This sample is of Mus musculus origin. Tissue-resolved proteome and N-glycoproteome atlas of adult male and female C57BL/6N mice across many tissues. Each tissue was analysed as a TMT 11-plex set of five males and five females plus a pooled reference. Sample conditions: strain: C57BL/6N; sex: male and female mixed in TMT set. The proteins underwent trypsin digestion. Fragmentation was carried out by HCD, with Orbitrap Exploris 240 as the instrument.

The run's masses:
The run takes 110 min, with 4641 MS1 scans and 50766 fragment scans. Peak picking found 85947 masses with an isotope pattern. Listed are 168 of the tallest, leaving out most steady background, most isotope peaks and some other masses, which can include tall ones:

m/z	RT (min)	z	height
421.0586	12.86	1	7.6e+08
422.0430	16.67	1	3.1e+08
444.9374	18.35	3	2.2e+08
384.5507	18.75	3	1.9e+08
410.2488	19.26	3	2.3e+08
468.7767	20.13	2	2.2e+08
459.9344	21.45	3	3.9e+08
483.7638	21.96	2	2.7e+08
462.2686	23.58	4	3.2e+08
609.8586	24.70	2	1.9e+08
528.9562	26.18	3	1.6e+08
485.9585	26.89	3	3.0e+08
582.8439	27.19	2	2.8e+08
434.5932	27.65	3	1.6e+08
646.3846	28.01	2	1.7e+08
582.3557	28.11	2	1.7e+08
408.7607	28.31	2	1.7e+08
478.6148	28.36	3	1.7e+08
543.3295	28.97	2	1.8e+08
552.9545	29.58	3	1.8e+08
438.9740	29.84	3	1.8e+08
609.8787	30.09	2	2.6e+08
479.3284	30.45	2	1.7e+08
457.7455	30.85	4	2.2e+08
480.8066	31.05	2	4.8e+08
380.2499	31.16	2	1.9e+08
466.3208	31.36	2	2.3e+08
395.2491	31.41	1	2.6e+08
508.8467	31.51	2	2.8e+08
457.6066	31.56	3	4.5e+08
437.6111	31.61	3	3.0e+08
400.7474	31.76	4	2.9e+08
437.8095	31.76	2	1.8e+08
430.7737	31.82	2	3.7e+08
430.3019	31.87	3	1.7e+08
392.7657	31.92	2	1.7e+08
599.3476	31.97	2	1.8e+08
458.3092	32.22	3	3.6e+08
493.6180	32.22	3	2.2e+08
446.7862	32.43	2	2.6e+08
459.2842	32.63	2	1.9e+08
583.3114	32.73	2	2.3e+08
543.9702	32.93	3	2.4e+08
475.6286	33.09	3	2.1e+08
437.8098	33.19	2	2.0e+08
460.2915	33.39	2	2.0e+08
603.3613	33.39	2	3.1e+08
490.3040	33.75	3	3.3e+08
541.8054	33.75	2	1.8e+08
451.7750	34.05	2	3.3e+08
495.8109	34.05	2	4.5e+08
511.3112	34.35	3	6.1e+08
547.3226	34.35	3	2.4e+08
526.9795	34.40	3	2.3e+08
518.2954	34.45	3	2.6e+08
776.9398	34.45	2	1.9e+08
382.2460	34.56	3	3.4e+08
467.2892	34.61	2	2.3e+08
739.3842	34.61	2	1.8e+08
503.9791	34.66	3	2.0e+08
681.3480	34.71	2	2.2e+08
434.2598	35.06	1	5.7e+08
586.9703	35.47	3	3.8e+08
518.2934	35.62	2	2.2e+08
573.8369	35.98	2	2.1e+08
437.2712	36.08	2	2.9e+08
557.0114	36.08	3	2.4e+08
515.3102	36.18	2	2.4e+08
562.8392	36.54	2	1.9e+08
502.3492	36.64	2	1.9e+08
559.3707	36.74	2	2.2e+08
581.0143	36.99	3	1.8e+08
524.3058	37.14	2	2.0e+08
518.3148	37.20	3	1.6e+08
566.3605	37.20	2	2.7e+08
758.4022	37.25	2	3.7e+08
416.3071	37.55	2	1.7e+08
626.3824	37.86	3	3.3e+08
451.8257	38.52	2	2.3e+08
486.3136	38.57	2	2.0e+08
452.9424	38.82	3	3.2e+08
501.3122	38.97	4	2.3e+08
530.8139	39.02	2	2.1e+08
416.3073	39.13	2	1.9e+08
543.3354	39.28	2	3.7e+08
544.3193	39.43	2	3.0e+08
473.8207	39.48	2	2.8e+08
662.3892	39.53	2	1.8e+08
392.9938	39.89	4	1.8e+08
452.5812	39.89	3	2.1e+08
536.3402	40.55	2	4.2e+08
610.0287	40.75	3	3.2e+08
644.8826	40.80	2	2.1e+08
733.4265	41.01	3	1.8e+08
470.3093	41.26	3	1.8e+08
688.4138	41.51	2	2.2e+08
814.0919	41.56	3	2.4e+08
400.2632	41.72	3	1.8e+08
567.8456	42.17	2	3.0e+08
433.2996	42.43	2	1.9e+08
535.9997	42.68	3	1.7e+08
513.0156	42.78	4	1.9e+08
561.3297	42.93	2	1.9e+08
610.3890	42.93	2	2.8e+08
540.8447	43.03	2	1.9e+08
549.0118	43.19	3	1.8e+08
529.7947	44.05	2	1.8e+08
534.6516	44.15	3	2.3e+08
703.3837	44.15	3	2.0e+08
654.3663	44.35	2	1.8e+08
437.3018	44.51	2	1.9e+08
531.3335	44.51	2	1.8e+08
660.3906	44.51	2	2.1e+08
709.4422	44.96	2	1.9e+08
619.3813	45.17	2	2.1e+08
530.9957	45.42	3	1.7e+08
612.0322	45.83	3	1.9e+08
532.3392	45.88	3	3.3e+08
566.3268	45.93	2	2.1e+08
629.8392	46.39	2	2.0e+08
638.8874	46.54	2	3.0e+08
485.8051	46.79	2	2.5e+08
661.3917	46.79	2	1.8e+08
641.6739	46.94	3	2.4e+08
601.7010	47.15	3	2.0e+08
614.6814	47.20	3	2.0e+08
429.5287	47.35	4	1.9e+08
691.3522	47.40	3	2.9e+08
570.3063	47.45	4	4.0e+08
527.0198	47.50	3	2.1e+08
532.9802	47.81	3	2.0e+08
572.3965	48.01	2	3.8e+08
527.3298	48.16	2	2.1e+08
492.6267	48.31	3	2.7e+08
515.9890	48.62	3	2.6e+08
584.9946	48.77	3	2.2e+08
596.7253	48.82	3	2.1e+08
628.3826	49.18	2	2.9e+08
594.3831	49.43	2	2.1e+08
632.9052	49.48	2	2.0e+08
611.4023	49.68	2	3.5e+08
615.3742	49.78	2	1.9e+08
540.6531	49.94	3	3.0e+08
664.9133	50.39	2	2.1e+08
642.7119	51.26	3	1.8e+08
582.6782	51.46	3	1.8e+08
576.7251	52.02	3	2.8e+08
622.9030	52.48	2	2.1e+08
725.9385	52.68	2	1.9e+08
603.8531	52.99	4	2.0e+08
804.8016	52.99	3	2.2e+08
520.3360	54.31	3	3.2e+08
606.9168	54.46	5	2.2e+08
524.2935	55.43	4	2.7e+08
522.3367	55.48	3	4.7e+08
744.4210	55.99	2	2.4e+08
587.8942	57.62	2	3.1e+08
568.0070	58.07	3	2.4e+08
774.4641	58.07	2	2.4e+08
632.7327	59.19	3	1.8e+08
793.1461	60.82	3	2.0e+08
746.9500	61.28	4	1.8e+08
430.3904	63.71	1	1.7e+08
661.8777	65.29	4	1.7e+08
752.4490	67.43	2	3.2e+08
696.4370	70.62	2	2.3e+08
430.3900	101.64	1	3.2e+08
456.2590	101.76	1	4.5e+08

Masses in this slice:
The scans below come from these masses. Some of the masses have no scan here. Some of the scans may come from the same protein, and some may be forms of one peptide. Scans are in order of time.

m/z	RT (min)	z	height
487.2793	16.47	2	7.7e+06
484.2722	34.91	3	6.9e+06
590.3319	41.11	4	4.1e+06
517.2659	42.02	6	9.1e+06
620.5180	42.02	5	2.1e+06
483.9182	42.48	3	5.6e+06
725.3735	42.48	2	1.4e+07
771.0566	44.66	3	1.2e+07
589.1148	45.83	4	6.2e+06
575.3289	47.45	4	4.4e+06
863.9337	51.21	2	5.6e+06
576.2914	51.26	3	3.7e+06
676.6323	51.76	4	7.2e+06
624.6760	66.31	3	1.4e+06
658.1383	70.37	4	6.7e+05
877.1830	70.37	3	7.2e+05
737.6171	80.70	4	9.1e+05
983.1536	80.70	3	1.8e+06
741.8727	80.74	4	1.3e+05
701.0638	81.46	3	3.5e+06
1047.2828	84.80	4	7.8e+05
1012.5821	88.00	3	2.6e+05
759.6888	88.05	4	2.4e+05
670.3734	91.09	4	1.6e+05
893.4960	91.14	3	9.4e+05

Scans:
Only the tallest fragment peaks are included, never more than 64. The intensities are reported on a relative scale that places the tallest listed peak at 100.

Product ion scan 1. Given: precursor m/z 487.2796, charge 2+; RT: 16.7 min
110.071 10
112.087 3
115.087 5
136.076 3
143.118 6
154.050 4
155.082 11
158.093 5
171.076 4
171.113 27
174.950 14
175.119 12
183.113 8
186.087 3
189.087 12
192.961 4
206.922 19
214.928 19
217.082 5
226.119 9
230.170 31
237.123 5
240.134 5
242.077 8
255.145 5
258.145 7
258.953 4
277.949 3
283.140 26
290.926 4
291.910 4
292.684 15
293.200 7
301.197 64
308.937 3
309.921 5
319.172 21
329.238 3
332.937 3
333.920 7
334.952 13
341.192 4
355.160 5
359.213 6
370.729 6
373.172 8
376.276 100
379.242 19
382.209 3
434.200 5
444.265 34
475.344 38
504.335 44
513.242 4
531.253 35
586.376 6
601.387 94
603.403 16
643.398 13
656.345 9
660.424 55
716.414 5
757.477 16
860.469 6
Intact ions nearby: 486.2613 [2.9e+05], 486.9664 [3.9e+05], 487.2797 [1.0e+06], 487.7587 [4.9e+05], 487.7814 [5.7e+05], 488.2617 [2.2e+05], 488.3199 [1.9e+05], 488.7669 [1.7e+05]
Assignments: 376.276 -> y1 +K(+229.16); 504.335 -> y2 +Q; 601.387 -> y3 +P; 716.414 -> y4 +D; 860.469 -> y6 +GS; 171.113 -> b2 +LG; 258.145 -> b3 +S; 373.172 -> b4 +D; 240.134 -> b3-H2O; 355.160 -> b4-H2O; 143.118 -> a2; 230.170 -> whole tag
Putative IDs:
  LGSDPQK(+229.16) (0.99)

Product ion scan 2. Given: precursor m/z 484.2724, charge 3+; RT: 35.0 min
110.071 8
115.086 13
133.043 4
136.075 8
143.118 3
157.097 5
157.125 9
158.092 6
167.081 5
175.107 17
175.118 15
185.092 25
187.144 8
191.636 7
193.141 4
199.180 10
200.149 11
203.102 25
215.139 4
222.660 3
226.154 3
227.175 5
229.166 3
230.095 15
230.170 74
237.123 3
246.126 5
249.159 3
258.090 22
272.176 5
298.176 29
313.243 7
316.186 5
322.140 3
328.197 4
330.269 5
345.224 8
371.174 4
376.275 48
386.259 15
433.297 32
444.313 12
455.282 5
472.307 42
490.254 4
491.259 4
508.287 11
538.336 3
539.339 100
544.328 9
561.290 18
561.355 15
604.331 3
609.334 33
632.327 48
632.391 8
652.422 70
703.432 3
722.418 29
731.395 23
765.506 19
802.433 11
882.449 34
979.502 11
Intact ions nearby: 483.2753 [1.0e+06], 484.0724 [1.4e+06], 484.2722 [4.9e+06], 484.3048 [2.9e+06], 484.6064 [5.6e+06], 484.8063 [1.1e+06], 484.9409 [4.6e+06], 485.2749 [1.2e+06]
Assignments: 175.118 -> y1 +R; 345.224 -> y3 +GL; 508.287 -> y4 +Y; 609.334 -> y5 +T; 722.418 -> y6 +I; 882.449 -> y7 +C(+57.02); 979.502 -> y8 +P; 490.254 -> y8²⁺; 472.307 -> b2 +NK(+229.16); 158.092 -> y1-NH3; 328.197 -> y3-NH3; 491.259 -> y4-NH3; 455.282 -> b2-NH3; 444.313 -> a2; 322.140 -> TYG internal; 371.174 -> PC(+57.02)I internal; 133.043 -> imm. C(cam); 136.075 -> imm. Y; 230.170 -> whole tag
Putative IDs:
  NK(+229.16)PC(+57.02)ITYGLR (0.99)

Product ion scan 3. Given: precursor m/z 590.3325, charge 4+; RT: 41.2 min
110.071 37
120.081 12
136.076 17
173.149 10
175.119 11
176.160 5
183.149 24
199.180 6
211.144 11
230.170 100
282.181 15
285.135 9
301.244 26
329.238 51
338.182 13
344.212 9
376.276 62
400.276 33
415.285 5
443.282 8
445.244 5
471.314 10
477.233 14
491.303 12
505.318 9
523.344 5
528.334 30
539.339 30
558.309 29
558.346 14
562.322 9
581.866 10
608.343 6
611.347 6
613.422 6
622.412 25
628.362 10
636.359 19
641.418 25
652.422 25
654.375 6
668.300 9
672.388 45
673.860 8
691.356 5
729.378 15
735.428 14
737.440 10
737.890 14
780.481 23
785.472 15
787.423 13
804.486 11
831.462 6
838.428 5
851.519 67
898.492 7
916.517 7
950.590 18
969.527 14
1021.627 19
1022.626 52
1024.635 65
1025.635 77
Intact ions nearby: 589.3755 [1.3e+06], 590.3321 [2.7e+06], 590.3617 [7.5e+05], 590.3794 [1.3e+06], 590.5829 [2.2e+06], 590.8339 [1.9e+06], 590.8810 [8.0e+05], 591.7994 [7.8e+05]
Assignments: 376.276 -> y1 +K(+229.16); 491.303 -> y2 +D; 628.362 -> y3 +H; 608.343 -> y6²⁺ +K(+229.16)DD; 673.860 -> y7²⁺ +M; 737.890 -> y8²⁺ +Q; 787.423 -> y9²⁺ +V; 329.238 -> b1 +(+229.16)-V; 400.276 -> b2 +A; 471.314 -> b3 +A; 558.346 -> b4 +S; 672.388 -> b5 +N; 785.472 -> b6 +I; 729.378 -> y8-NH3²⁺; 654.375 -> b5-H2O; 301.244 -> a1; 110.071 -> imm. H; 230.170 -> whole tag
Putative IDs:
  (+229.16)-VAASNIVQMK(+229.16)DDHDK(+229.16) (0.99)

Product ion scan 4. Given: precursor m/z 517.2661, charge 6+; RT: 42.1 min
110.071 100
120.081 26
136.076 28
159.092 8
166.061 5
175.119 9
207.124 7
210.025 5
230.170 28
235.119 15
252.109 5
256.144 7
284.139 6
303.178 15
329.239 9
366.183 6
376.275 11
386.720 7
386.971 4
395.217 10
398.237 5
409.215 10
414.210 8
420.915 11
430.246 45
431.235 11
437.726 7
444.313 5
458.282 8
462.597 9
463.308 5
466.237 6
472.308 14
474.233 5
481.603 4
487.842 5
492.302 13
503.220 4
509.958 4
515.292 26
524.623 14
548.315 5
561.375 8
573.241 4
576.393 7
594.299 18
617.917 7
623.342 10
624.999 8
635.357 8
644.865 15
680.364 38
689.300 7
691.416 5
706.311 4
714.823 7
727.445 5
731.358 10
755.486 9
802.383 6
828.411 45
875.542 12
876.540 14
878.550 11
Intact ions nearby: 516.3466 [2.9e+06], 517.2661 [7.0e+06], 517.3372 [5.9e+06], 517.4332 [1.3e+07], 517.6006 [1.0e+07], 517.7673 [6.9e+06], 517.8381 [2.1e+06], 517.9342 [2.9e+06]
Assignments: 175.119 -> y1 +R; 303.178 -> y3 +AG; 431.235 -> y4 +Q; 594.299 -> y5 +Y; 731.358 -> y6 +H; 366.183 -> y6²⁺; 828.411 -> y7 +P; 714.823 -> y12²⁺; 329.239 -> b1 +(+229.16)-V; 492.302 -> b2 +Y; 623.342 -> b3 +M; 680.364 -> b4 +G; 409.215 -> b5²⁺ +H; 437.726 -> b6²⁺ +G; 466.237 -> b7²⁺ +G; 644.865 -> b8²⁺ +K(+229.16); 430.246 -> b8³⁺; 462.597 -> b9³⁺ +P; 524.623 -> b10³⁺ +W; 624.999 -> b13³⁺ +VSD; 414.210 -> y4-NH3; 706.311 -> y12-NH3²⁺; 207.124 -> HP-CO internal; 235.119 -> HP internal; 252.109 -> NH internal; 256.144 -> PW-CO internal; 284.139 -> PW internal; 472.308 -> GGK(+229.16) internal; 110.071 -> imm. H; 120.081 -> imm. F; 136.076 -> imm. Y; 159.092 -> imm. W; 230.170 -> whole tag
Putative IDs:
  (+229.16)-VYMGHGGK(+229.16)PWVSDFNHPHYQAGR (0.99)

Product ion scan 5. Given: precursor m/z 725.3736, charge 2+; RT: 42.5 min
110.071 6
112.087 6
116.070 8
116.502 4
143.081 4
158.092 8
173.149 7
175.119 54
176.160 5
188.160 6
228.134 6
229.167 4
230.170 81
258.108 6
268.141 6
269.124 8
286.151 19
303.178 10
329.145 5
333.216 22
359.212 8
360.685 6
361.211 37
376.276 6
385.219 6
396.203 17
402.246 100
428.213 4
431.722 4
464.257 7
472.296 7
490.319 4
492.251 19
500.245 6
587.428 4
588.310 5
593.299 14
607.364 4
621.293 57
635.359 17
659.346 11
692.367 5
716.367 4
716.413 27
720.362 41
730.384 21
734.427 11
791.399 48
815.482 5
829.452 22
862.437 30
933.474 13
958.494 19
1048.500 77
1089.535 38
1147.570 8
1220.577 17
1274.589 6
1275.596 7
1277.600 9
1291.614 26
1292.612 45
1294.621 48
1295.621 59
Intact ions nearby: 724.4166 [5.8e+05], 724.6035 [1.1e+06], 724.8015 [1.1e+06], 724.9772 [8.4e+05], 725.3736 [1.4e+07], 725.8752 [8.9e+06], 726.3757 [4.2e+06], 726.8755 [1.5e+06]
Assignments: 175.119 -> y1 +R; 303.178 -> y2 +Q; 402.246 -> y3 +V; 588.310 -> y5 +AD; 659.346 -> y6 +A; 730.384 -> y7 +A; 829.452 -> y8 +V; 958.494 -> y9 +E; 1089.535 -> y10 +M; 361.211 -> b1 +(+229.16)-M; 492.251 -> b2 +M; 621.293 -> b3 +E; 720.362 -> b4 +V; 791.399 -> b5 +A; 862.437 -> b6 +A; 933.474 -> b7 +A; 1048.500 -> b8 +D; 1147.570 -> b9 +V; 158.092 -> y1-NH3; 286.151 -> y2-NH3; 385.219 -> y3-NH3; 500.245 -> y4-NH3; 333.216 -> a1; 464.257 -> a2; 593.299 -> a3; 692.367 -> a4; 716.367 -> prec-H2O²⁺; 143.081 -> AA internal; 228.134 -> VQ internal; 258.108 -> AAD internal; 329.145 -> AAAD internal; 112.087 -> imm. R-NH3; 230.170 -> whole tag
Putative IDs:
  (+229.16)-MMEVAAADVQR (0.99)

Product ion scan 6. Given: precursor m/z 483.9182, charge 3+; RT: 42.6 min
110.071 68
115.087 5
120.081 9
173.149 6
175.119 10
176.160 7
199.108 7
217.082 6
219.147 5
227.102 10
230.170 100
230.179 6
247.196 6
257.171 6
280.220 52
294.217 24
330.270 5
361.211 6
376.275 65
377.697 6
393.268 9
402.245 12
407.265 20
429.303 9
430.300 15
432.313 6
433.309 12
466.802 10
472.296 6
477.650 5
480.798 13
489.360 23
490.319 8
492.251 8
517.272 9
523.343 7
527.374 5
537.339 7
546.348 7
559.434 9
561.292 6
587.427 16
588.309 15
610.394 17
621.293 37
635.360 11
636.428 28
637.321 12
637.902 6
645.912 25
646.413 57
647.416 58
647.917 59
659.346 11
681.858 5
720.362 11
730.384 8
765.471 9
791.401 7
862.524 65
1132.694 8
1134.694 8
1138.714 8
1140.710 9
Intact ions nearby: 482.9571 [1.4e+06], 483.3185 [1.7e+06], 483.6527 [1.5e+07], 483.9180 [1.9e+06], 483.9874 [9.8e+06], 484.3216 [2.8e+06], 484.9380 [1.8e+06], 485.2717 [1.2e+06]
The same neutral mass as scan 5, at another charge and at about the same time. Shared peaks include that scan's b3, b4, b5, y1, y3, y5, y6 and y7.
Assignments: 175.119 -> y1 +R; 402.245 -> y3 +VQ; 517.272 -> y4 +D; 588.309 -> y5 +A; 659.346 -> y6 +A; 730.384 -> y7 +A; 361.211 -> b1 +(+229.16)-M; 492.251 -> b2 +M; 621.293 -> b3 +E; 720.362 -> b4 +V; 791.401 -> b5 +A; 230.170 -> whole tag
Putative IDs:
  (+229.16)-MMEVAAADVQR (0.90)

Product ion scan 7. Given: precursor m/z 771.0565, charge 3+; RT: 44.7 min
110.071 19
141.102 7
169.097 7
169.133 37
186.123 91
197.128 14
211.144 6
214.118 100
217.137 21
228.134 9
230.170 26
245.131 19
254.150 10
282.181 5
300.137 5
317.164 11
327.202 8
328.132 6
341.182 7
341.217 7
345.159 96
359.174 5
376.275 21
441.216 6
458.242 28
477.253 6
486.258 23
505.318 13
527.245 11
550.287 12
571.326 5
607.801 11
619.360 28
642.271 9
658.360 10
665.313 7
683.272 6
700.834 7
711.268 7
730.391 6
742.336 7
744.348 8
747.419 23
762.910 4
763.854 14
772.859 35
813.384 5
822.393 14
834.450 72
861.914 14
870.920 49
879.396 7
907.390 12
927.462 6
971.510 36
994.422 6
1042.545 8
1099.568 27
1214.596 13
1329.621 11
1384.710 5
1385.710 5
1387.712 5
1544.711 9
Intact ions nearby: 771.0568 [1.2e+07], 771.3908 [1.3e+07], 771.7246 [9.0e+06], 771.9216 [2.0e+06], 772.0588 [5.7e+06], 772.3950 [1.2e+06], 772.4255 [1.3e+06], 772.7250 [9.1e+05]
Assignments: 376.275 -> y1 +K(+229.16); 505.318 -> y2 +E; 619.360 -> y3 +N; 747.419 -> y4 +Q; 834.450 -> y5 +S; 971.510 -> y6 +H; 486.258 -> y6²⁺; 1042.545 -> y7 +A; 1099.568 -> y8 +G; 550.287 -> y8²⁺; 1214.596 -> y9 +D; 607.801 -> y9²⁺; 1329.621 -> y10 +D; 665.313 -> y10²⁺; 700.834 -> y11²⁺ +A; 744.348 -> y12²⁺ +S; 1544.711 -> y13 +G; 772.859 -> y13²⁺; 822.393 -> y14²⁺ +V; 870.920 -> y15²⁺ +P; 927.462 -> y16²⁺ +L; 214.118 -> b2 +NV; 345.159 -> b3 +M; 458.242 -> b4 +L; 571.326 -> b5 +L; 730.391 -> y4-NH3; 477.253 -> y6-H2O²⁺; 763.854 -> y13-H2O²⁺; 813.384 -> y14-H2O²⁺; 861.914 -> y15-H2O²⁺; 328.132 -> b3-NH3; 441.216 -> b4-NH3; 186.123 -> a2; 317.164 -> a3; 169.133 -> PV-CO internal; 197.128 -> PV internal; 211.144 -> LP internal; 217.137 -> ML-CO internal; 245.131 -> ML internal; 254.150 -> PVG internal; 341.182 -> PVGS internal; 527.245 -> PVGSAD internal; 110.071 -> imm. H; 230.170 -> whole tag
Putative IDs:
  NVMLLPVGSADDGAHSQNEK(+229.16) (0.99)

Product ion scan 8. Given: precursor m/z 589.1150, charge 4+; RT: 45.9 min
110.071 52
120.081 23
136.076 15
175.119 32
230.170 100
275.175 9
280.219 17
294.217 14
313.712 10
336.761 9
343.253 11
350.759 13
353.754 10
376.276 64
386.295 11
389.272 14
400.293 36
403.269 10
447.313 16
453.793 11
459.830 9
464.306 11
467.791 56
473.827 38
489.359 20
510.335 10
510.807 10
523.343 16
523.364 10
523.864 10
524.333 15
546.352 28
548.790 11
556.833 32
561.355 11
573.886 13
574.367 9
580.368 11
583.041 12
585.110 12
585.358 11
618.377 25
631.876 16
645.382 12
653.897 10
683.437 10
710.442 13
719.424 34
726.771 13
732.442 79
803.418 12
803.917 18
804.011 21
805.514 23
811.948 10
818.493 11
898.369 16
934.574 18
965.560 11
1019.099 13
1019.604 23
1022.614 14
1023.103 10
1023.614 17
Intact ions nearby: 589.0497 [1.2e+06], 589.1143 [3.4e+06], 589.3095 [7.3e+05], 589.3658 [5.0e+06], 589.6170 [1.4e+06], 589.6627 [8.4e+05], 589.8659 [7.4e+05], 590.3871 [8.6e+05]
Assignments: 376.276 -> y1 +K(+229.16); 523.343 -> y2 +F; 546.352 -> y5²⁺ +PNK(+229.16); 653.897 -> y7²⁺ +QS; 710.442 -> y8²⁺ +L; 294.217 -> b1²⁺ +(+229.16)-K(+229.16); 403.269 -> b3²⁺ +FA; 934.574 -> b4 +E; 467.791 -> b4²⁺; 524.333 -> b5²⁺ +L; 631.876 -> b7²⁺ +QS; 645.382 -> y7-NH3²⁺; 120.081 -> imm. F; 230.170 -> whole tag
Putative IDs:
  (+229.16)-K(+229.16)FAELQSPNK(+229.16)FK(+229.16) (0.99)

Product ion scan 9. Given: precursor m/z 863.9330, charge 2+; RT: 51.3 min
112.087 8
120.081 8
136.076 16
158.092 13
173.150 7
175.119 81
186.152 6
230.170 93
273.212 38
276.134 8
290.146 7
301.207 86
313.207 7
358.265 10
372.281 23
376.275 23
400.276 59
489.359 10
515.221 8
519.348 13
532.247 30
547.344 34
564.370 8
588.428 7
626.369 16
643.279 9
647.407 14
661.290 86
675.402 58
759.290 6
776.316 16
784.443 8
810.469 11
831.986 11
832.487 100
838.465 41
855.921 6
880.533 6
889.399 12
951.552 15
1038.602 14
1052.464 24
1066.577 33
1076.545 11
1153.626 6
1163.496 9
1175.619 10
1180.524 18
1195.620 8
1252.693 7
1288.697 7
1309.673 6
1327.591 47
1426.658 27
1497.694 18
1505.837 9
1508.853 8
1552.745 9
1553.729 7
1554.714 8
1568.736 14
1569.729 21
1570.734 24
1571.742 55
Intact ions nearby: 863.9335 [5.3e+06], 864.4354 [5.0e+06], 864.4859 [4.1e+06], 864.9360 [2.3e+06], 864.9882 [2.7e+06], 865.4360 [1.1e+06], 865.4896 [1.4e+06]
Assignments: 175.119 -> y1 +R; 290.146 -> y2 +D; 532.247 -> y4 +NQ; 661.290 -> y5 +E; 776.316 -> y6 +D; 889.399 -> y7 +I; 1052.464 -> y8 +Y; 1180.524 -> y9 +Q; 1327.591 -> y10 +F; 1426.658 -> y11 +V; 301.207 -> b1 +(+229.16)-A; 400.276 -> b2 +V; 547.344 -> b3 +F; 675.402 -> b4 +Q; 838.465 -> b5 +Y; 951.552 -> b6 +I; 1066.577 -> b7 +D; 1195.620 -> b8 +E; 1309.673 -> b9 +N; 1552.745 -> b11 +QD; 158.092 -> y1-NH3; 515.221 -> y4-NH3; 643.279 -> y5-H2O; 759.290 -> y6-NH3; 1163.496 -> y9-NH3; 273.212 -> a1; 372.281 -> a2; 519.348 -> a3; 647.407 -> a4; 810.469 -> a5; 276.134 -> FQ internal; 112.087 -> imm. R-NH3; 120.081 -> imm. F; 136.076 -> imm. Y; 230.170 -> whole tag
Putative IDs:
  (+229.16)-AVFQYIDENQDR (0.99)

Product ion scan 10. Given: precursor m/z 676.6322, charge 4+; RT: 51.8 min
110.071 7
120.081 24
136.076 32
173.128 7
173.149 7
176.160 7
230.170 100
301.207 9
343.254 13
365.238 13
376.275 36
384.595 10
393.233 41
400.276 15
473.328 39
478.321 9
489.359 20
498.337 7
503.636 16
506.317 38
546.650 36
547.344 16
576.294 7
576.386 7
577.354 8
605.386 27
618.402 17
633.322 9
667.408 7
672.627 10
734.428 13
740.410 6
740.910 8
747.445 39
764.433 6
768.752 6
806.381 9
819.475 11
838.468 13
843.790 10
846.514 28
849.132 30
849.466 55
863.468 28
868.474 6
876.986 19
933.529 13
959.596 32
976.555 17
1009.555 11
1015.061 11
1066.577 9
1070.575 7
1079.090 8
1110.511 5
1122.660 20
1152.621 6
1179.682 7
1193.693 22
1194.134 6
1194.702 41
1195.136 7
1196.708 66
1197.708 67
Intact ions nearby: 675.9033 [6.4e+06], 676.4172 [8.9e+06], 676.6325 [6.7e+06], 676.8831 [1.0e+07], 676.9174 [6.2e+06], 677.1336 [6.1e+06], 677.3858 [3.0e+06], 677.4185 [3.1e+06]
Compared with scan 9, this peptide measures about 976.65 Da heavier. Shared peaks include that scan's b1, b2, b3, b5 and b7.
Assignments: 376.275 -> y1 +K(+229.16); 498.337 -> y4²⁺ +YVK(+229.16); 576.386 -> y5²⁺ +R; 384.595 -> y5³⁺; 503.636 -> y8³⁺ +NQD; 819.475 -> y9²⁺ +E; 546.650 -> y9³⁺; 876.986 -> y10²⁺ +D; 933.529 -> y11²⁺ +I; 1015.061 -> y12²⁺ +Y; 1079.090 -> y13²⁺ +Q; 1152.621 -> y14²⁺ +F; 768.752 -> y14³⁺; 301.207 -> b1 +(+229.16)-A; 400.276 -> b2 +V; 547.344 -> b3 +F; 838.468 -> b5 +QY; 1066.577 -> b7 +ID; 868.474 -> y10-NH3²⁺; 1070.575 -> y13-NH3²⁺; 120.081 -> imm. F; 136.076 -> imm. Y; 230.170 -> whole tag
Putative IDs:
  (+229.16)-AVFQYIDENQDRYVK(+229.16)K(+229.16) (0.99)

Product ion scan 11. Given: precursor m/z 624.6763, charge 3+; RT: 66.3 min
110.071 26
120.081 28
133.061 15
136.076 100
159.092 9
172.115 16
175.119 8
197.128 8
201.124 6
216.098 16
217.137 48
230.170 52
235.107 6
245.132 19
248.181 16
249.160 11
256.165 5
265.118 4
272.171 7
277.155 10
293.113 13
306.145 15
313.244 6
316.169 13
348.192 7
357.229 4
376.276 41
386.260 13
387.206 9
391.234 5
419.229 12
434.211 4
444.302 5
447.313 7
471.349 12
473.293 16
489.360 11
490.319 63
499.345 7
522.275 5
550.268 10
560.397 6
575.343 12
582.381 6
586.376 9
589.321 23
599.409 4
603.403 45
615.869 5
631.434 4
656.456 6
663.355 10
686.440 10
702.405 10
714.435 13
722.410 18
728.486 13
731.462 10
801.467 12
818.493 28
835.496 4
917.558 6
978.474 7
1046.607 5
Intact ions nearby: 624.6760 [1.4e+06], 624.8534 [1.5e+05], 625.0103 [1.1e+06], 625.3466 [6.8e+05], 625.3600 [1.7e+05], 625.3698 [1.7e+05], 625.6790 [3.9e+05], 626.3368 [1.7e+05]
Assignments: 133.061 -> y1 +N; 490.319 -> y2 +K(+229.16); 603.403 -> y3 +L; 731.462 -> y4 +Q; 818.493 -> y5 +S; 917.558 -> y6 +V; 1046.607 -> y7 +E; 245.132 -> b2 +ML; 316.169 -> b3 +A; 387.206 -> b4 +A; 550.268 -> b5 +Y; 663.355 -> b6 +L; 473.293 -> y2-NH3; 586.376 -> y3-NH3; 714.435 -> y4-NH3; 801.467 -> y5-NH3; 217.137 -> a2; 522.275 -> a5; 216.098 -> SQ internal; 235.107 -> AY internal; 249.160 -> YL-CO internal; 256.165 -> LAA internal; 265.118 -> YE-CO internal; 277.155 -> YL internal; 293.113 -> YE internal; 306.145 -> AAY internal; 348.192 -> AYL internal; 419.229 -> LAAY internal; 471.349 -> LK(+229.16) internal; 599.409 -> QLK(+229.16) internal; 686.440 -> SQLK(+229.16) internal; 136.076 -> imm. Y; 230.170 -> whole tag
Putative IDs:
  MLAAYLYEVSQLK(+229.16)N (0.99)

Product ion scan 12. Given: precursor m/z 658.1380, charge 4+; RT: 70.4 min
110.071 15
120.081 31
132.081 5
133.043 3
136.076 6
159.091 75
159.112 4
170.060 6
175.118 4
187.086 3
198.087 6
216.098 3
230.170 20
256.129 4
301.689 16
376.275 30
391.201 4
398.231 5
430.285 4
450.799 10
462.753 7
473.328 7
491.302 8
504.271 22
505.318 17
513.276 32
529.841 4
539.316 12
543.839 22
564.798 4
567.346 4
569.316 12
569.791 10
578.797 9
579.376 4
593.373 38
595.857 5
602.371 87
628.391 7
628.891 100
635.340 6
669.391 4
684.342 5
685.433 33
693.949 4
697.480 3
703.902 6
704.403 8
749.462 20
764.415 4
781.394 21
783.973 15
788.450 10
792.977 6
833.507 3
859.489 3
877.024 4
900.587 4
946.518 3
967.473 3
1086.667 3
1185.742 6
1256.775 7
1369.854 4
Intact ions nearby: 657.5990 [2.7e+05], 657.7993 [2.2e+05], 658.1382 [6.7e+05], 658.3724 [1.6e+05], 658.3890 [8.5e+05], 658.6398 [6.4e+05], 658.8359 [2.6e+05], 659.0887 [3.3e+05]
Assignments: 376.275 -> y1 +K(+229.16); 505.318 -> y2 +E; 602.371 -> y3 +P; 301.689 -> y3²⁺; 788.450 -> y4 +W; 859.489 -> y5 +A; 946.518 -> y6 +S; 900.587 -> b4; 450.799 -> b4²⁺; 1086.667 -> b5 +W; 543.839 -> b5²⁺; 1185.742 -> b6 +V; 593.373 -> b6²⁺; 1256.775 -> b7 +A; 628.891 -> b7²⁺; 1369.854 -> b8 +I; 685.433 -> b8²⁺; 749.462 -> b9²⁺ +Q; 792.977 -> b10²⁺ +S; 783.973 -> b10-H2O²⁺; 833.507 -> b11-H2O²⁺; 877.024 -> b12-H2O²⁺; 198.087 -> QS-H2O internal; 216.098 -> QS internal; 159.091 -> imm. W; 230.170 -> whole tag
Putative IDs:
  (+229.16)-K(+229.16)LAEWVAIQSVSAWPEK(+229.16) (0.99)

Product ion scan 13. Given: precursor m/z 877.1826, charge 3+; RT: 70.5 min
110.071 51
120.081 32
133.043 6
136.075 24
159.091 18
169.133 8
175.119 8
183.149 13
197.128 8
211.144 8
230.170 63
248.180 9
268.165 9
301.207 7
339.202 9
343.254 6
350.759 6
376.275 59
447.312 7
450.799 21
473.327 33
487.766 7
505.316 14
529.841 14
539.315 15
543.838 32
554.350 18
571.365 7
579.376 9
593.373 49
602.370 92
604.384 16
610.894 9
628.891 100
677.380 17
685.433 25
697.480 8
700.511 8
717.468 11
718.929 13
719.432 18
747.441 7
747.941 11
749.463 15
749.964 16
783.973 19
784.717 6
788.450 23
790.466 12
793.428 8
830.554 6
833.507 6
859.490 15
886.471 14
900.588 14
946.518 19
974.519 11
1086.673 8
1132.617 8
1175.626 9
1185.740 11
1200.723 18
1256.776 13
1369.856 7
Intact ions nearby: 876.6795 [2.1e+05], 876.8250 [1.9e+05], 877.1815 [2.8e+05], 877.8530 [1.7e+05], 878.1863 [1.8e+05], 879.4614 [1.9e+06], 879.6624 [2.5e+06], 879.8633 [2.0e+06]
The same neutral mass as scan 12, at another charge and at about the same time. Shared peaks include scan 12's b8²⁺, b9²⁺, y1, y2, y3, y4, y5 and y6.
Assignments: 376.275 -> y1 +K(+229.16); 505.316 -> y2 +E; 602.370 -> y3 +P; 788.450 -> y4 +W; 859.490 -> y5 +A; 946.518 -> y6 +S; 1132.617 -> y8 +SV; 700.511 -> b2 +(+229.16)-K(+229.16)L; 350.759 -> b2²⁺; 900.588 -> b4 +AE; 450.799 -> b4²⁺; 1086.673 -> b5 +W; 543.838 -> b5²⁺; 1185.740 -> b6 +V; 593.373 -> b6²⁺; 1256.776 -> b7 +A; 628.891 -> b7²⁺; 1369.856 -> b8 +I; 685.433 -> b8²⁺; 749.463 -> b9²⁺ +Q; 783.973 -> b10-H2O²⁺; 833.507 -> b11-H2O²⁺; 159.091 -> imm. W; 230.170 -> whole tag; 749.964 -> b9²⁺ 13C
Putative IDs:
  (+229.16)-K(+229.16)LAEWVAIQSVSAWPEK(+229.16) (0.98)

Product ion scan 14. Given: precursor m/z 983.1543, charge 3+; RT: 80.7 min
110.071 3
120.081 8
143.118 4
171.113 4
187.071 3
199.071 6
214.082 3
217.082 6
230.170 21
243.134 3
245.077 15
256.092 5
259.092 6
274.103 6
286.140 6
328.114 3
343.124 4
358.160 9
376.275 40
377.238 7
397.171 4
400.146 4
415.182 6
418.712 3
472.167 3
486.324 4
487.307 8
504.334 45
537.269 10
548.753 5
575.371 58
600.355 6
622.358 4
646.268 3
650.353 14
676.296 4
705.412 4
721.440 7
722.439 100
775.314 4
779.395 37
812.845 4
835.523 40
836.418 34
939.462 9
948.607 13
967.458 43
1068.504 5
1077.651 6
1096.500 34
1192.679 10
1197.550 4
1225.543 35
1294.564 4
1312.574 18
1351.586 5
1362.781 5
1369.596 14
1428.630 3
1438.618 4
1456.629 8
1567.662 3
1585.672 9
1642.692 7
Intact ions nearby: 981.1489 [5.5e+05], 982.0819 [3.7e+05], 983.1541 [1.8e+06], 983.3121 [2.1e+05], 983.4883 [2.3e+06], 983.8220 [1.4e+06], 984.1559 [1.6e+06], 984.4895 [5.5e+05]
Assignments: 376.275 -> y1 +K(+229.16); 504.334 -> y2 +Q; 575.371 -> y3 +A; 722.439 -> y4 +F; 835.523 -> y5 +I; 948.607 -> y6 +L; 1077.651 -> y7 +E; 1192.679 -> y8 +D; 1362.781 -> y10 +GL; 377.238 -> b1 +(+229.16)-F; 537.269 -> b2 +C(+57.02); 650.353 -> b3 +L; 779.395 -> b4 +E; 836.418 -> b5 +G; 967.458 -> b6 +M; 1096.500 -> b7 +E; 1225.543 -> b8 +E; 1312.574 -> b9 +S; 1369.596 -> b10 +G; 1456.629 -> b11 +S; 1585.672 -> b12 +E; 1642.692 -> b13 +G; 486.324 -> y2-H2O; 487.307 -> y2-NH3; 705.412 -> y4-NH3; 1294.564 -> b9-H2O; 1351.586 -> b10-H2O; 1438.618 -> b11-H2O; 1567.662 -> b12-H2O; 622.358 -> a3; 939.462 -> a6; 1068.504 -> a7; 1197.550 -> a8; 1428.630 -> a11; 143.118 -> GL-CO internal; 171.113 -> GL internal; 187.071 -> EG internal; 199.071 -> ES-H2O internal; 217.082 -> ES internal; 243.134 -> LE internal; 245.077 -> DE internal; 256.092 -> ESG-H2O internal; 259.092 -> EE internal; 274.103 -> ESG internal; 286.140 -> GLD internal; 358.160 -> LDE internal; 415.182 -> EGLD internal; 120.081 -> imm. F; 230.170 -> whole tag
Putative IDs:
  (+229.16)-FC(+57.02)LEGMEESGSEGLDELIFAQK(+229.16) (0.99)

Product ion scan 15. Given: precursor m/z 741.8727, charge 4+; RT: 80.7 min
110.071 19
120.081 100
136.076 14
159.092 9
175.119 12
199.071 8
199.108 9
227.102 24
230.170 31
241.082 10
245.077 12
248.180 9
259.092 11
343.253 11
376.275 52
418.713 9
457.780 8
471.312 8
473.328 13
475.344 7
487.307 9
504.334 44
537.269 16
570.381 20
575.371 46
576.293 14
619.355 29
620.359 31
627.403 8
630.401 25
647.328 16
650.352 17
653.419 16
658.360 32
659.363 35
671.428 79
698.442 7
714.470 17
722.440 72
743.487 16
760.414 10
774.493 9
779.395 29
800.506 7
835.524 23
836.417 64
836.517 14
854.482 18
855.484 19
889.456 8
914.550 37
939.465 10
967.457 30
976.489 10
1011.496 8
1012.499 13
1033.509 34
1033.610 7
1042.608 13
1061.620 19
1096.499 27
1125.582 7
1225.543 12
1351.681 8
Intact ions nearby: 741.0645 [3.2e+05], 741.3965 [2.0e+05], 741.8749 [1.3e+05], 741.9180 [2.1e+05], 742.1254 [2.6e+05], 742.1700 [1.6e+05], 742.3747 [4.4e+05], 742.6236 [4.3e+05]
Assignments: 376.275 -> y1 +K(+229.16); 504.334 -> y2 +Q; 575.371 -> y3 +A; 722.440 -> y4 +F; 835.524 -> y5 +I; 537.269 -> b2 +(+229.16)-FC(+57.02); 650.352 -> b3 +L; 779.395 -> b4 +E; 836.417 -> b5 +G; 487.307 -> y2-NH3; 120.081 -> imm. F; 230.170 -> whole tag
Putative IDs:
  (+229.16)-FC(+57.02)LEGM(+15.99)EESGSEGLDELIFAQK(+229.16) with an M+1 precursor (0.90)

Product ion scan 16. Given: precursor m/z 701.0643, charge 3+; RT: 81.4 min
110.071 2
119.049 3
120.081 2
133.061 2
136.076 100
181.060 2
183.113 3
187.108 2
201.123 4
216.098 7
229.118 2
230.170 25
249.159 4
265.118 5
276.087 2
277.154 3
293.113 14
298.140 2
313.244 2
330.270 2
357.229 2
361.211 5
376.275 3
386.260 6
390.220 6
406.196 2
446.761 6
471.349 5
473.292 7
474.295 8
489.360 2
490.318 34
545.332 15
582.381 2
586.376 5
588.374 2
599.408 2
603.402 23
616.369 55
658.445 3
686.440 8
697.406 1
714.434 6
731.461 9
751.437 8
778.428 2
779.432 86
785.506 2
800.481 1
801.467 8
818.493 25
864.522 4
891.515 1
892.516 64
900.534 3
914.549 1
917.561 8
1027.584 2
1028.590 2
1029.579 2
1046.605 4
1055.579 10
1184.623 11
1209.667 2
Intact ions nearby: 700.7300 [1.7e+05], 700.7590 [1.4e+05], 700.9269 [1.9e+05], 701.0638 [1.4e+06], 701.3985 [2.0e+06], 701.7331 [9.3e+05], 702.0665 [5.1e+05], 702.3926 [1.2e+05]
Compared with scan 11, the neutral mass is about 229.16 Da heavier. Shared peaks include scan 11's y1, y2, y3, y4, y5, y6 and y7. Moved by the same mass: scan 11's b2 to 474.295, b3 to 545.332, b4 to 616.369, b5 to 779.432, b6 to 892.516.
Assignments: 133.061 -> y1 +N; 490.318 -> y2 +K(+229.16); 603.402 -> y3 +L; 731.461 -> y4 +Q; 818.493 -> y5 +S; 917.561 -> y6 +V; 1046.605 -> y7 +E; 1209.667 -> y8 +Y; 361.211 -> b1 +(+229.16)-M; 474.295 -> b2 +L; 545.332 -> b3 +A; 616.369 -> b4 +A; 779.432 -> b5 +Y; 892.516 -> b6 +L; 1055.579 -> b7 +Y; 1184.623 -> b8 +E; 473.292 -> y2-NH3; 586.376 -> y3-NH3; 714.434 -> y4-NH3; 800.481 -> y5-H2O; 801.467 -> y5-NH3; 900.534 -> y6-NH3; 1028.590 -> y7-H2O; 1029.579 -> y7-NH3; 588.374 -> a4; 751.437 -> a5; 864.522 -> a6; 1027.584 -> a7; 187.108 -> VS internal; 201.123 -> EV-CO internal; 216.098 -> SQ internal; 229.118 -> EV internal; 249.159 -> YL-CO internal; 265.118 -> YE-CO internal; 277.154 -> YL internal; 293.113 -> YE internal; 406.196 -> LYE internal; 471.349 -> LK(+229.16) internal; 599.408 -> QLK(+229.16) internal; 686.440 -> SQLK(+229.16) internal; 136.076 -> imm. Y; 230.170 -> whole tag
Putative IDs:
  (+229.16)-MLAAYLYEVSQLK(+229.16)N (0.99)

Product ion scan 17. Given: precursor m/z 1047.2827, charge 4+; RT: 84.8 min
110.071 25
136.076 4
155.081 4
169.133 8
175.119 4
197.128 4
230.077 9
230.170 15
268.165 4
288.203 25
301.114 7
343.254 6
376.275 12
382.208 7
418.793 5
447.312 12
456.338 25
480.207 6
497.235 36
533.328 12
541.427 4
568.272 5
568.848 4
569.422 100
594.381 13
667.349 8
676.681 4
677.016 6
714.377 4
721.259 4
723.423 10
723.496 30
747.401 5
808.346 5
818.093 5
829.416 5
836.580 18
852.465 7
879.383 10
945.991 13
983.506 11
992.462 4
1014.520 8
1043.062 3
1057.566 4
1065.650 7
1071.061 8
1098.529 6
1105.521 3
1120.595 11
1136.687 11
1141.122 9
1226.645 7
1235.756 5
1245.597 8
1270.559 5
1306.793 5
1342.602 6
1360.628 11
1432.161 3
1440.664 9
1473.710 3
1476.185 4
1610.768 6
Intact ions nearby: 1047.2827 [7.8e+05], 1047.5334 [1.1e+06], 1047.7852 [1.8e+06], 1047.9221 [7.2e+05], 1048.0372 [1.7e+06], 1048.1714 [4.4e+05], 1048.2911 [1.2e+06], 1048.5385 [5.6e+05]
Assignments: 376.275 -> y1 +K(+229.16); 447.312 -> y2 +A; 594.381 -> y3 +F; 723.423 -> y4 +E; 852.465 -> y5 +E; 983.506 -> y6 +M; 1098.529 -> y7 +D; 1245.597 -> y8 +F; 1360.628 -> y9 +D; 1473.710 -> y10 +I; 1610.768 -> y11 +H; 1105.521 -> y16²⁺; 1342.602 -> y20²⁺; 1440.664 -> y22²⁺ +PV; 1476.185 -> y23²⁺ +A; 343.254 -> b1 +(+229.16)-I; 456.338 -> b2 +L; 569.422 -> b3 +I; 723.496 -> b5 +PG; 836.580 -> b6 +I; 1065.650 -> b8 +ND; 1136.687 -> b9 +A; 1235.756 -> b10 +V; 1306.793 -> b11 +A; 1057.566 -> b18²⁺; 992.462 -> y14-H2O²⁺; 1432.161 -> y22-NH3²⁺; 1141.122 -> b20-NH3²⁺; 541.427 -> a3; 155.081 -> PG internal; 169.133 -> PV-CO internal; 197.128 -> PV internal; 230.077 -> ND internal; 268.165 -> IPG internal; 301.114 -> NDA internal; 382.208 -> PGIN internal; 497.235 -> PGIND internal; 568.272 -> PGINDA internal; 110.071 -> imm. H; 136.076 -> imm. Y; 230.170 -> whole tag
Putative IDs:
  (+229.16)-ILIPGINDAVAPVTDEEHALYDHIDFDMEEFAK(+229.16) (0.99)

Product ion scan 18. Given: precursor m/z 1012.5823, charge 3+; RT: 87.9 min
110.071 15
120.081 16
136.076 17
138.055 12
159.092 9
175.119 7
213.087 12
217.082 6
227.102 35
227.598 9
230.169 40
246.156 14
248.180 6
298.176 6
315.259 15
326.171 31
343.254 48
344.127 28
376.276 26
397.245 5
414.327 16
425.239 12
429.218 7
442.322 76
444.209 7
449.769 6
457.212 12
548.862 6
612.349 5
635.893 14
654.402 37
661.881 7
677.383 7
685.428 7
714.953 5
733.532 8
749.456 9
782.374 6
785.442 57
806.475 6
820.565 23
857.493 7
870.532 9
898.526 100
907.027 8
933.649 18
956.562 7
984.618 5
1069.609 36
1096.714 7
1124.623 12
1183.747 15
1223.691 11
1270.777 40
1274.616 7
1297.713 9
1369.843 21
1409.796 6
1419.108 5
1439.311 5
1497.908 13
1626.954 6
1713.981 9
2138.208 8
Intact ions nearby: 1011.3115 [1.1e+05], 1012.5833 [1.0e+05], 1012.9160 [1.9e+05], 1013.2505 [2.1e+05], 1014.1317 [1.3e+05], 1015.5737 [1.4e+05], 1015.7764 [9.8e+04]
Assignments: 376.276 -> y1 +K(+229.16); 733.532 -> y2 +K(+229.16); 820.565 -> y3 +S; 933.649 -> y4 +L; 1096.714 -> y5 +Y; 548.862 -> y5²⁺; 1183.747 -> y6 +S; 1270.777 -> y7 +S; 635.893 -> y7²⁺; 1369.843 -> y8 +V; 685.428 -> y8²⁺; 1497.908 -> y9 +Q; 749.456 -> y9²⁺; 1626.954 -> y10 +E; 1713.981 -> y11 +S; 857.493 -> y11²⁺; 907.027 -> y12²⁺ +V; 956.562 -> y13²⁺ +V; 2138.208 -> y15 +PE; 1069.609 -> y15²⁺; 1297.713 -> y19²⁺; 343.254 -> b1 +(+229.16)-L; 442.322 -> b2 +V; 654.402 -> b4 +PD; 785.442 -> b5 +M; 898.526 -> b6 +I; 1124.623 -> b8 +PE; 1223.691 -> b9 +V; 1409.796 -> b11 +VS; 315.259 -> a1; 414.327 -> a2; 870.532 -> a6; 213.087 -> PD internal; 217.082 -> SE internal; 227.102 -> PE internal; 326.171 -> PEV internal; 344.127 -> PDM internal; 425.239 -> PEVV internal; 444.209 -> VSEQ internal; 457.212 -> PDMI internal; 136.076 -> imm. Y; 230.169 -> whole tag
Putative IDs:
  (+229.16)-LVPDMIPEVVSEQVSSYLSK(+229.16)K(+229.16) (0.99)

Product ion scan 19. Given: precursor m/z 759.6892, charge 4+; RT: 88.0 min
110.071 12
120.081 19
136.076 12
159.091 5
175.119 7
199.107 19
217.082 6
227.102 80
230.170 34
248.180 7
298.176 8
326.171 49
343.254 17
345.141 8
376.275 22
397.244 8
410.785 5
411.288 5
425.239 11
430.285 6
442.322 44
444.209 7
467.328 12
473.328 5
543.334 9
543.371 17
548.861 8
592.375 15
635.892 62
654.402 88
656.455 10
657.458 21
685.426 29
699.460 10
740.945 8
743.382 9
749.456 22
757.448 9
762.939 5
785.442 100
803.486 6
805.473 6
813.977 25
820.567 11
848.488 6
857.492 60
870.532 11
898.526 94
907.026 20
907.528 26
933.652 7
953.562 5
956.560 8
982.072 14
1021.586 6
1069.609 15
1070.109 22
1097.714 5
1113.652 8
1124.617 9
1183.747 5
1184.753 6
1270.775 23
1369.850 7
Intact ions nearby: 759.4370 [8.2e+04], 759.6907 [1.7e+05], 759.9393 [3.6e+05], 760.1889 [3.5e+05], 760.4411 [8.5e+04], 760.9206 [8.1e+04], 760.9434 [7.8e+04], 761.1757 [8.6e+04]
Same neutral mass as scan 18, at another charge and at about the same time. Shared peaks include scan 18's y7²⁺, y8, y8²⁺, y9²⁺, y11²⁺, y12²⁺, y13²⁺ and y15²⁺.
Assignments: 376.275 -> y1 +K(+229.16); 820.567 -> y3 +SK(+229.16); 410.785 -> y3²⁺; 933.652 -> y4 +L; 467.328 -> y4²⁺; 548.861 -> y5²⁺ +Y; 1183.747 -> y6 +S; 592.375 -> y6²⁺; 1270.775 -> y7 +S; 635.892 -> y7²⁺; 1369.850 -> y8 +V; 685.426 -> y8²⁺; 749.456 -> y9²⁺ +Q; 813.977 -> y10²⁺ +E; 857.492 -> y11²⁺ +S; 907.026 -> y12²⁺ +V; 956.560 -> y13²⁺ +V; 1069.609 -> y15²⁺ +PE; 343.254 -> b1 +(+229.16)-L; 442.322 -> b2 +V; 654.402 -> b4 +PD; 785.442 -> b5 +M; 898.526 -> b6 +I; 1124.617 -> b8 +PE; 740.945 -> y9-NH3²⁺; 848.488 -> y11-H2O²⁺; 757.448 -> a5; 870.532 -> a6; 199.107 -> PE-CO internal; 217.082 -> SE internal; 227.102 -> PE internal; 326.171 -> PEV internal; 345.141 -> SEQ internal; 425.239 -> PEVV internal; 444.209 -> VSEQ internal; 136.076 -> imm. Y; 230.170 -> whole tag; 907.528 -> y12²⁺ 13C; 1070.109 -> y15²⁺ 13C; 1184.753 -> y6 13C
Putative IDs:
  (+229.16)-LVPDMIPEVVSEQVSSYLSK(+229.16)K(+229.16) (0.99)

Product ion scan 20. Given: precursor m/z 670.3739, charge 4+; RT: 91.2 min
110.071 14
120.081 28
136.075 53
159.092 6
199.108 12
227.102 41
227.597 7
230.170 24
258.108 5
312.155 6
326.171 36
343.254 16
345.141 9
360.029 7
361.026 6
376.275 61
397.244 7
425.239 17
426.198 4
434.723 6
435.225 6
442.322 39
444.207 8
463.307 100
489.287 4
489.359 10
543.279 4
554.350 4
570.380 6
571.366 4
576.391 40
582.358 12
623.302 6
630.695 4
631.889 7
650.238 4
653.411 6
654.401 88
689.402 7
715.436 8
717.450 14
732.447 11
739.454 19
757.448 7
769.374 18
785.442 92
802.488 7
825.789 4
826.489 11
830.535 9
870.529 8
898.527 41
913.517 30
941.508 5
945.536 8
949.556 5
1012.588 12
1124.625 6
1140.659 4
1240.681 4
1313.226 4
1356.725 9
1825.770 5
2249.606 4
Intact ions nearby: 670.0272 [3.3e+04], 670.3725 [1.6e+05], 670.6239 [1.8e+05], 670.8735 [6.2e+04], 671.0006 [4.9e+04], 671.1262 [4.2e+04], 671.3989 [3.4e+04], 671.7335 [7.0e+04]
Against scan 18, the neutral mass is about 357.26 Da lighter. The peaks in common include that scan's b1, b2, b4, b5, b6, b8 and y1. Shifted by that mass: that scan's y3 to 463.307 (y2 here), y4 to 576.391 (y3 here), y5 to 739.454 (y4 here), y6 to 826.489 (y5 here), y7 to 913.517 (y6 here).
Assignments: 376.275 -> y1 +K(+229.16); 463.307 -> y2 +S; 576.391 -> y3 +L; 739.454 -> y4 +Y; 826.489 -> y5 +S; 913.517 -> y6 +S; 1012.588 -> y7 +V; 1356.725 -> y10 +SEQ; 343.254 -> b1 +(+229.16)-L; 442.322 -> b2 +V; 654.401 -> b4 +PD; 785.442 -> b5 +M; 898.527 -> b6 +I; 1124.625 -> b8 +PE; 757.448 -> a5; 870.529 -> a6; 199.108 -> PE-CO internal; 227.102 -> PE internal; 258.108 -> EQ internal; 312.155 -> VPD internal; 326.171 -> PEV internal; 345.141 -> SEQ internal; 425.239 -> PEVV internal; 444.207 -> VSEQ internal; 136.075 -> imm. Y; 230.170 -> whole tag
Putative IDs:
  (+229.16)-LVPDMIPEVVSEQVSSYLSK(+229.16) (0.99)

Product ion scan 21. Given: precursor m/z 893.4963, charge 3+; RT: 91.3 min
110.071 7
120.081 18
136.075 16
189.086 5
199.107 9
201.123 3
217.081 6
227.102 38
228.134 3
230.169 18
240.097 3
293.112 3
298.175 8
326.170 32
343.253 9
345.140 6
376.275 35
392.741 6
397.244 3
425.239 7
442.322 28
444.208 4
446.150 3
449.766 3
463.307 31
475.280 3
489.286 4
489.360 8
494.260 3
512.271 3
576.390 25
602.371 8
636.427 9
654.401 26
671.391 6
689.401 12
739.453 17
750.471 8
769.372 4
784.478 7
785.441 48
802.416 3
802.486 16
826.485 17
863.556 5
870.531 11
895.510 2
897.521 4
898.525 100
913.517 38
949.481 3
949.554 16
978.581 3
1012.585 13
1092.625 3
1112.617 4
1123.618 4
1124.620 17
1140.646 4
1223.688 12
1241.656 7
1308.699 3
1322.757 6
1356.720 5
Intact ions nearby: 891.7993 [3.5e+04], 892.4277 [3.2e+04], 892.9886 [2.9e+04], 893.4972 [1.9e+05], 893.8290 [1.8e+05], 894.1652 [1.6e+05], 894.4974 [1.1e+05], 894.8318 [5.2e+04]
Same neutral mass as scan 20, in a different charge state and at about the same time. Recurring here: scan 20's y1, y2, y3, y4, y5, y6, y7 and y10.
Assignments: 376.275 -> y1 +K(+229.16); 463.307 -> y2 +S; 576.390 -> y3 +L; 739.453 -> y4 +Y; 826.485 -> y5 +S; 913.517 -> y6 +S; 1012.585 -> y7 +V; 1140.646 -> y8 +Q; 1356.720 -> y10 +SE; 343.253 -> b1 +(+229.16)-L; 442.322 -> b2 +V; 654.401 -> b4 +PD; 785.441 -> b5 +M; 898.525 -> b6 +I; 1124.620 -> b8 +PE; 1223.688 -> b9 +V; 1322.757 -> b10 +V; 895.510 -> y6-H2O; 1123.618 -> y8-NH3; 870.531 -> a6; 189.086 -> SE-CO internal; 199.107 -> PE-CO internal; 201.123 -> LS internal; 217.081 -> SE internal; 227.102 -> PE internal; 228.134 -> QV internal; 326.170 -> PEV internal; 345.140 -> SEQ internal; 425.239 -> PEVV internal; 444.208 -> VSEQ internal; 512.271 -> PEVVS internal; 136.075 -> imm. Y; 230.169 -> whole tag
Putative IDs:
  (+229.16)-LVPDMIPEVVSEQVSSYLSK(+229.16) (0.99)

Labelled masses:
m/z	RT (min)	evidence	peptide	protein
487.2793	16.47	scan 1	LGSDPQK(+229.16)	Cndp2
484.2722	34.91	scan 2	NK(+229.16)PC(+57.02)ITYGLR	Cndp2
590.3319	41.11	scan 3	(+229.16)-VAASNIVQMK(+229.16)DDHDK(+229.16)	Psmb2
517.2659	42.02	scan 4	(+229.16)-VYMGHGGK(+229.16)PWVSDFNHPHYQAGR	Cndp2
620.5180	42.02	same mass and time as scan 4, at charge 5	(+229.16)-VYMGHGGK(+229.16)PWVSDFNHPHYQAGR	Cndp2
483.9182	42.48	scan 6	(+229.16)-MMEVAAADVQR	Cndp2
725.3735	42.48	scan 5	(+229.16)-MMEVAAADVQR	Cndp2
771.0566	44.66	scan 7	NVMLLPVGSADDGAHSQNEK(+229.16)	Cndp2
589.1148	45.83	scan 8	(+229.16)-K(+229.16)FAELQSPNK(+229.16)FK(+229.16)	Cndp2
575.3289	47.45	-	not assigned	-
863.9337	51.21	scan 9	(+229.16)-AVFQYIDENQDR	Cndp2
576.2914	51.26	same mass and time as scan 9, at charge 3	(+229.16)-AVFQYIDENQDR	Cndp2
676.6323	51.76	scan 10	(+229.16)-AVFQYIDENQDRYVK(+229.16)K(+229.16)	Cndp2
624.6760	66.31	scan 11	MLAAYLYEVSQLK(+229.16)N	Cndp2
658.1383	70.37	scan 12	(+229.16)-K(+229.16)LAEWVAIQSVSAWPEK(+229.16)	Cndp2
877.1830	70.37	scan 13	(+229.16)-K(+229.16)LAEWVAIQSVSAWPEK(+229.16)	Cndp2
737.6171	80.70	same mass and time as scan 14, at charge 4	(+229.16)-FC(+57.02)LEGMEESGSEGLDELIFAQK(+229.16)	Cndp2
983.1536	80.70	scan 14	(+229.16)-FC(+57.02)LEGMEESGSEGLDELIFAQK(+229.16)	Cndp2
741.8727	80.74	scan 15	(+229.16)-FC(+57.02)LEGM(+15.99)EESGSEGLDELIFAQK(+229.16) with an M+1 precursor	Cndp2
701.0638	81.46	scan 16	(+229.16)-MLAAYLYEVSQLK(+229.16)N	Cndp2
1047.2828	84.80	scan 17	(+229.16)-ILIPGINDAVAPVTDEEHALYDHIDFDMEEFAK(+229.16)	Cndp2
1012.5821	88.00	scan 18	(+229.16)-LVPDMIPEVVSEQVSSYLSK(+229.16)K(+229.16)	Cndp2
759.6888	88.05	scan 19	(+229.16)-LVPDMIPEVVSEQVSSYLSK(+229.16)K(+229.16)	Cndp2
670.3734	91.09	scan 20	(+229.16)-LVPDMIPEVVSEQVSSYLSK(+229.16)	Cndp2
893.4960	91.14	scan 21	(+229.16)-LVPDMIPEVVSEQVSSYLSK(+229.16)	Cndp2

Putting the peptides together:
- Scans 1, 2, 4, 5, 6, 7, 8, 9, 10, 11, 12, 13, 14, 15, 16, 17, 18, 19, 20 and 21: 14 peptides of Cytosolic non-specific dipeptidase (Cndp2, Q9D1A2). These scans cover residues 6-37, 44-54, 85-91, 160-181, 202-211, 257-289, 344-398, 431-450 and 462-475 of its 475 residues.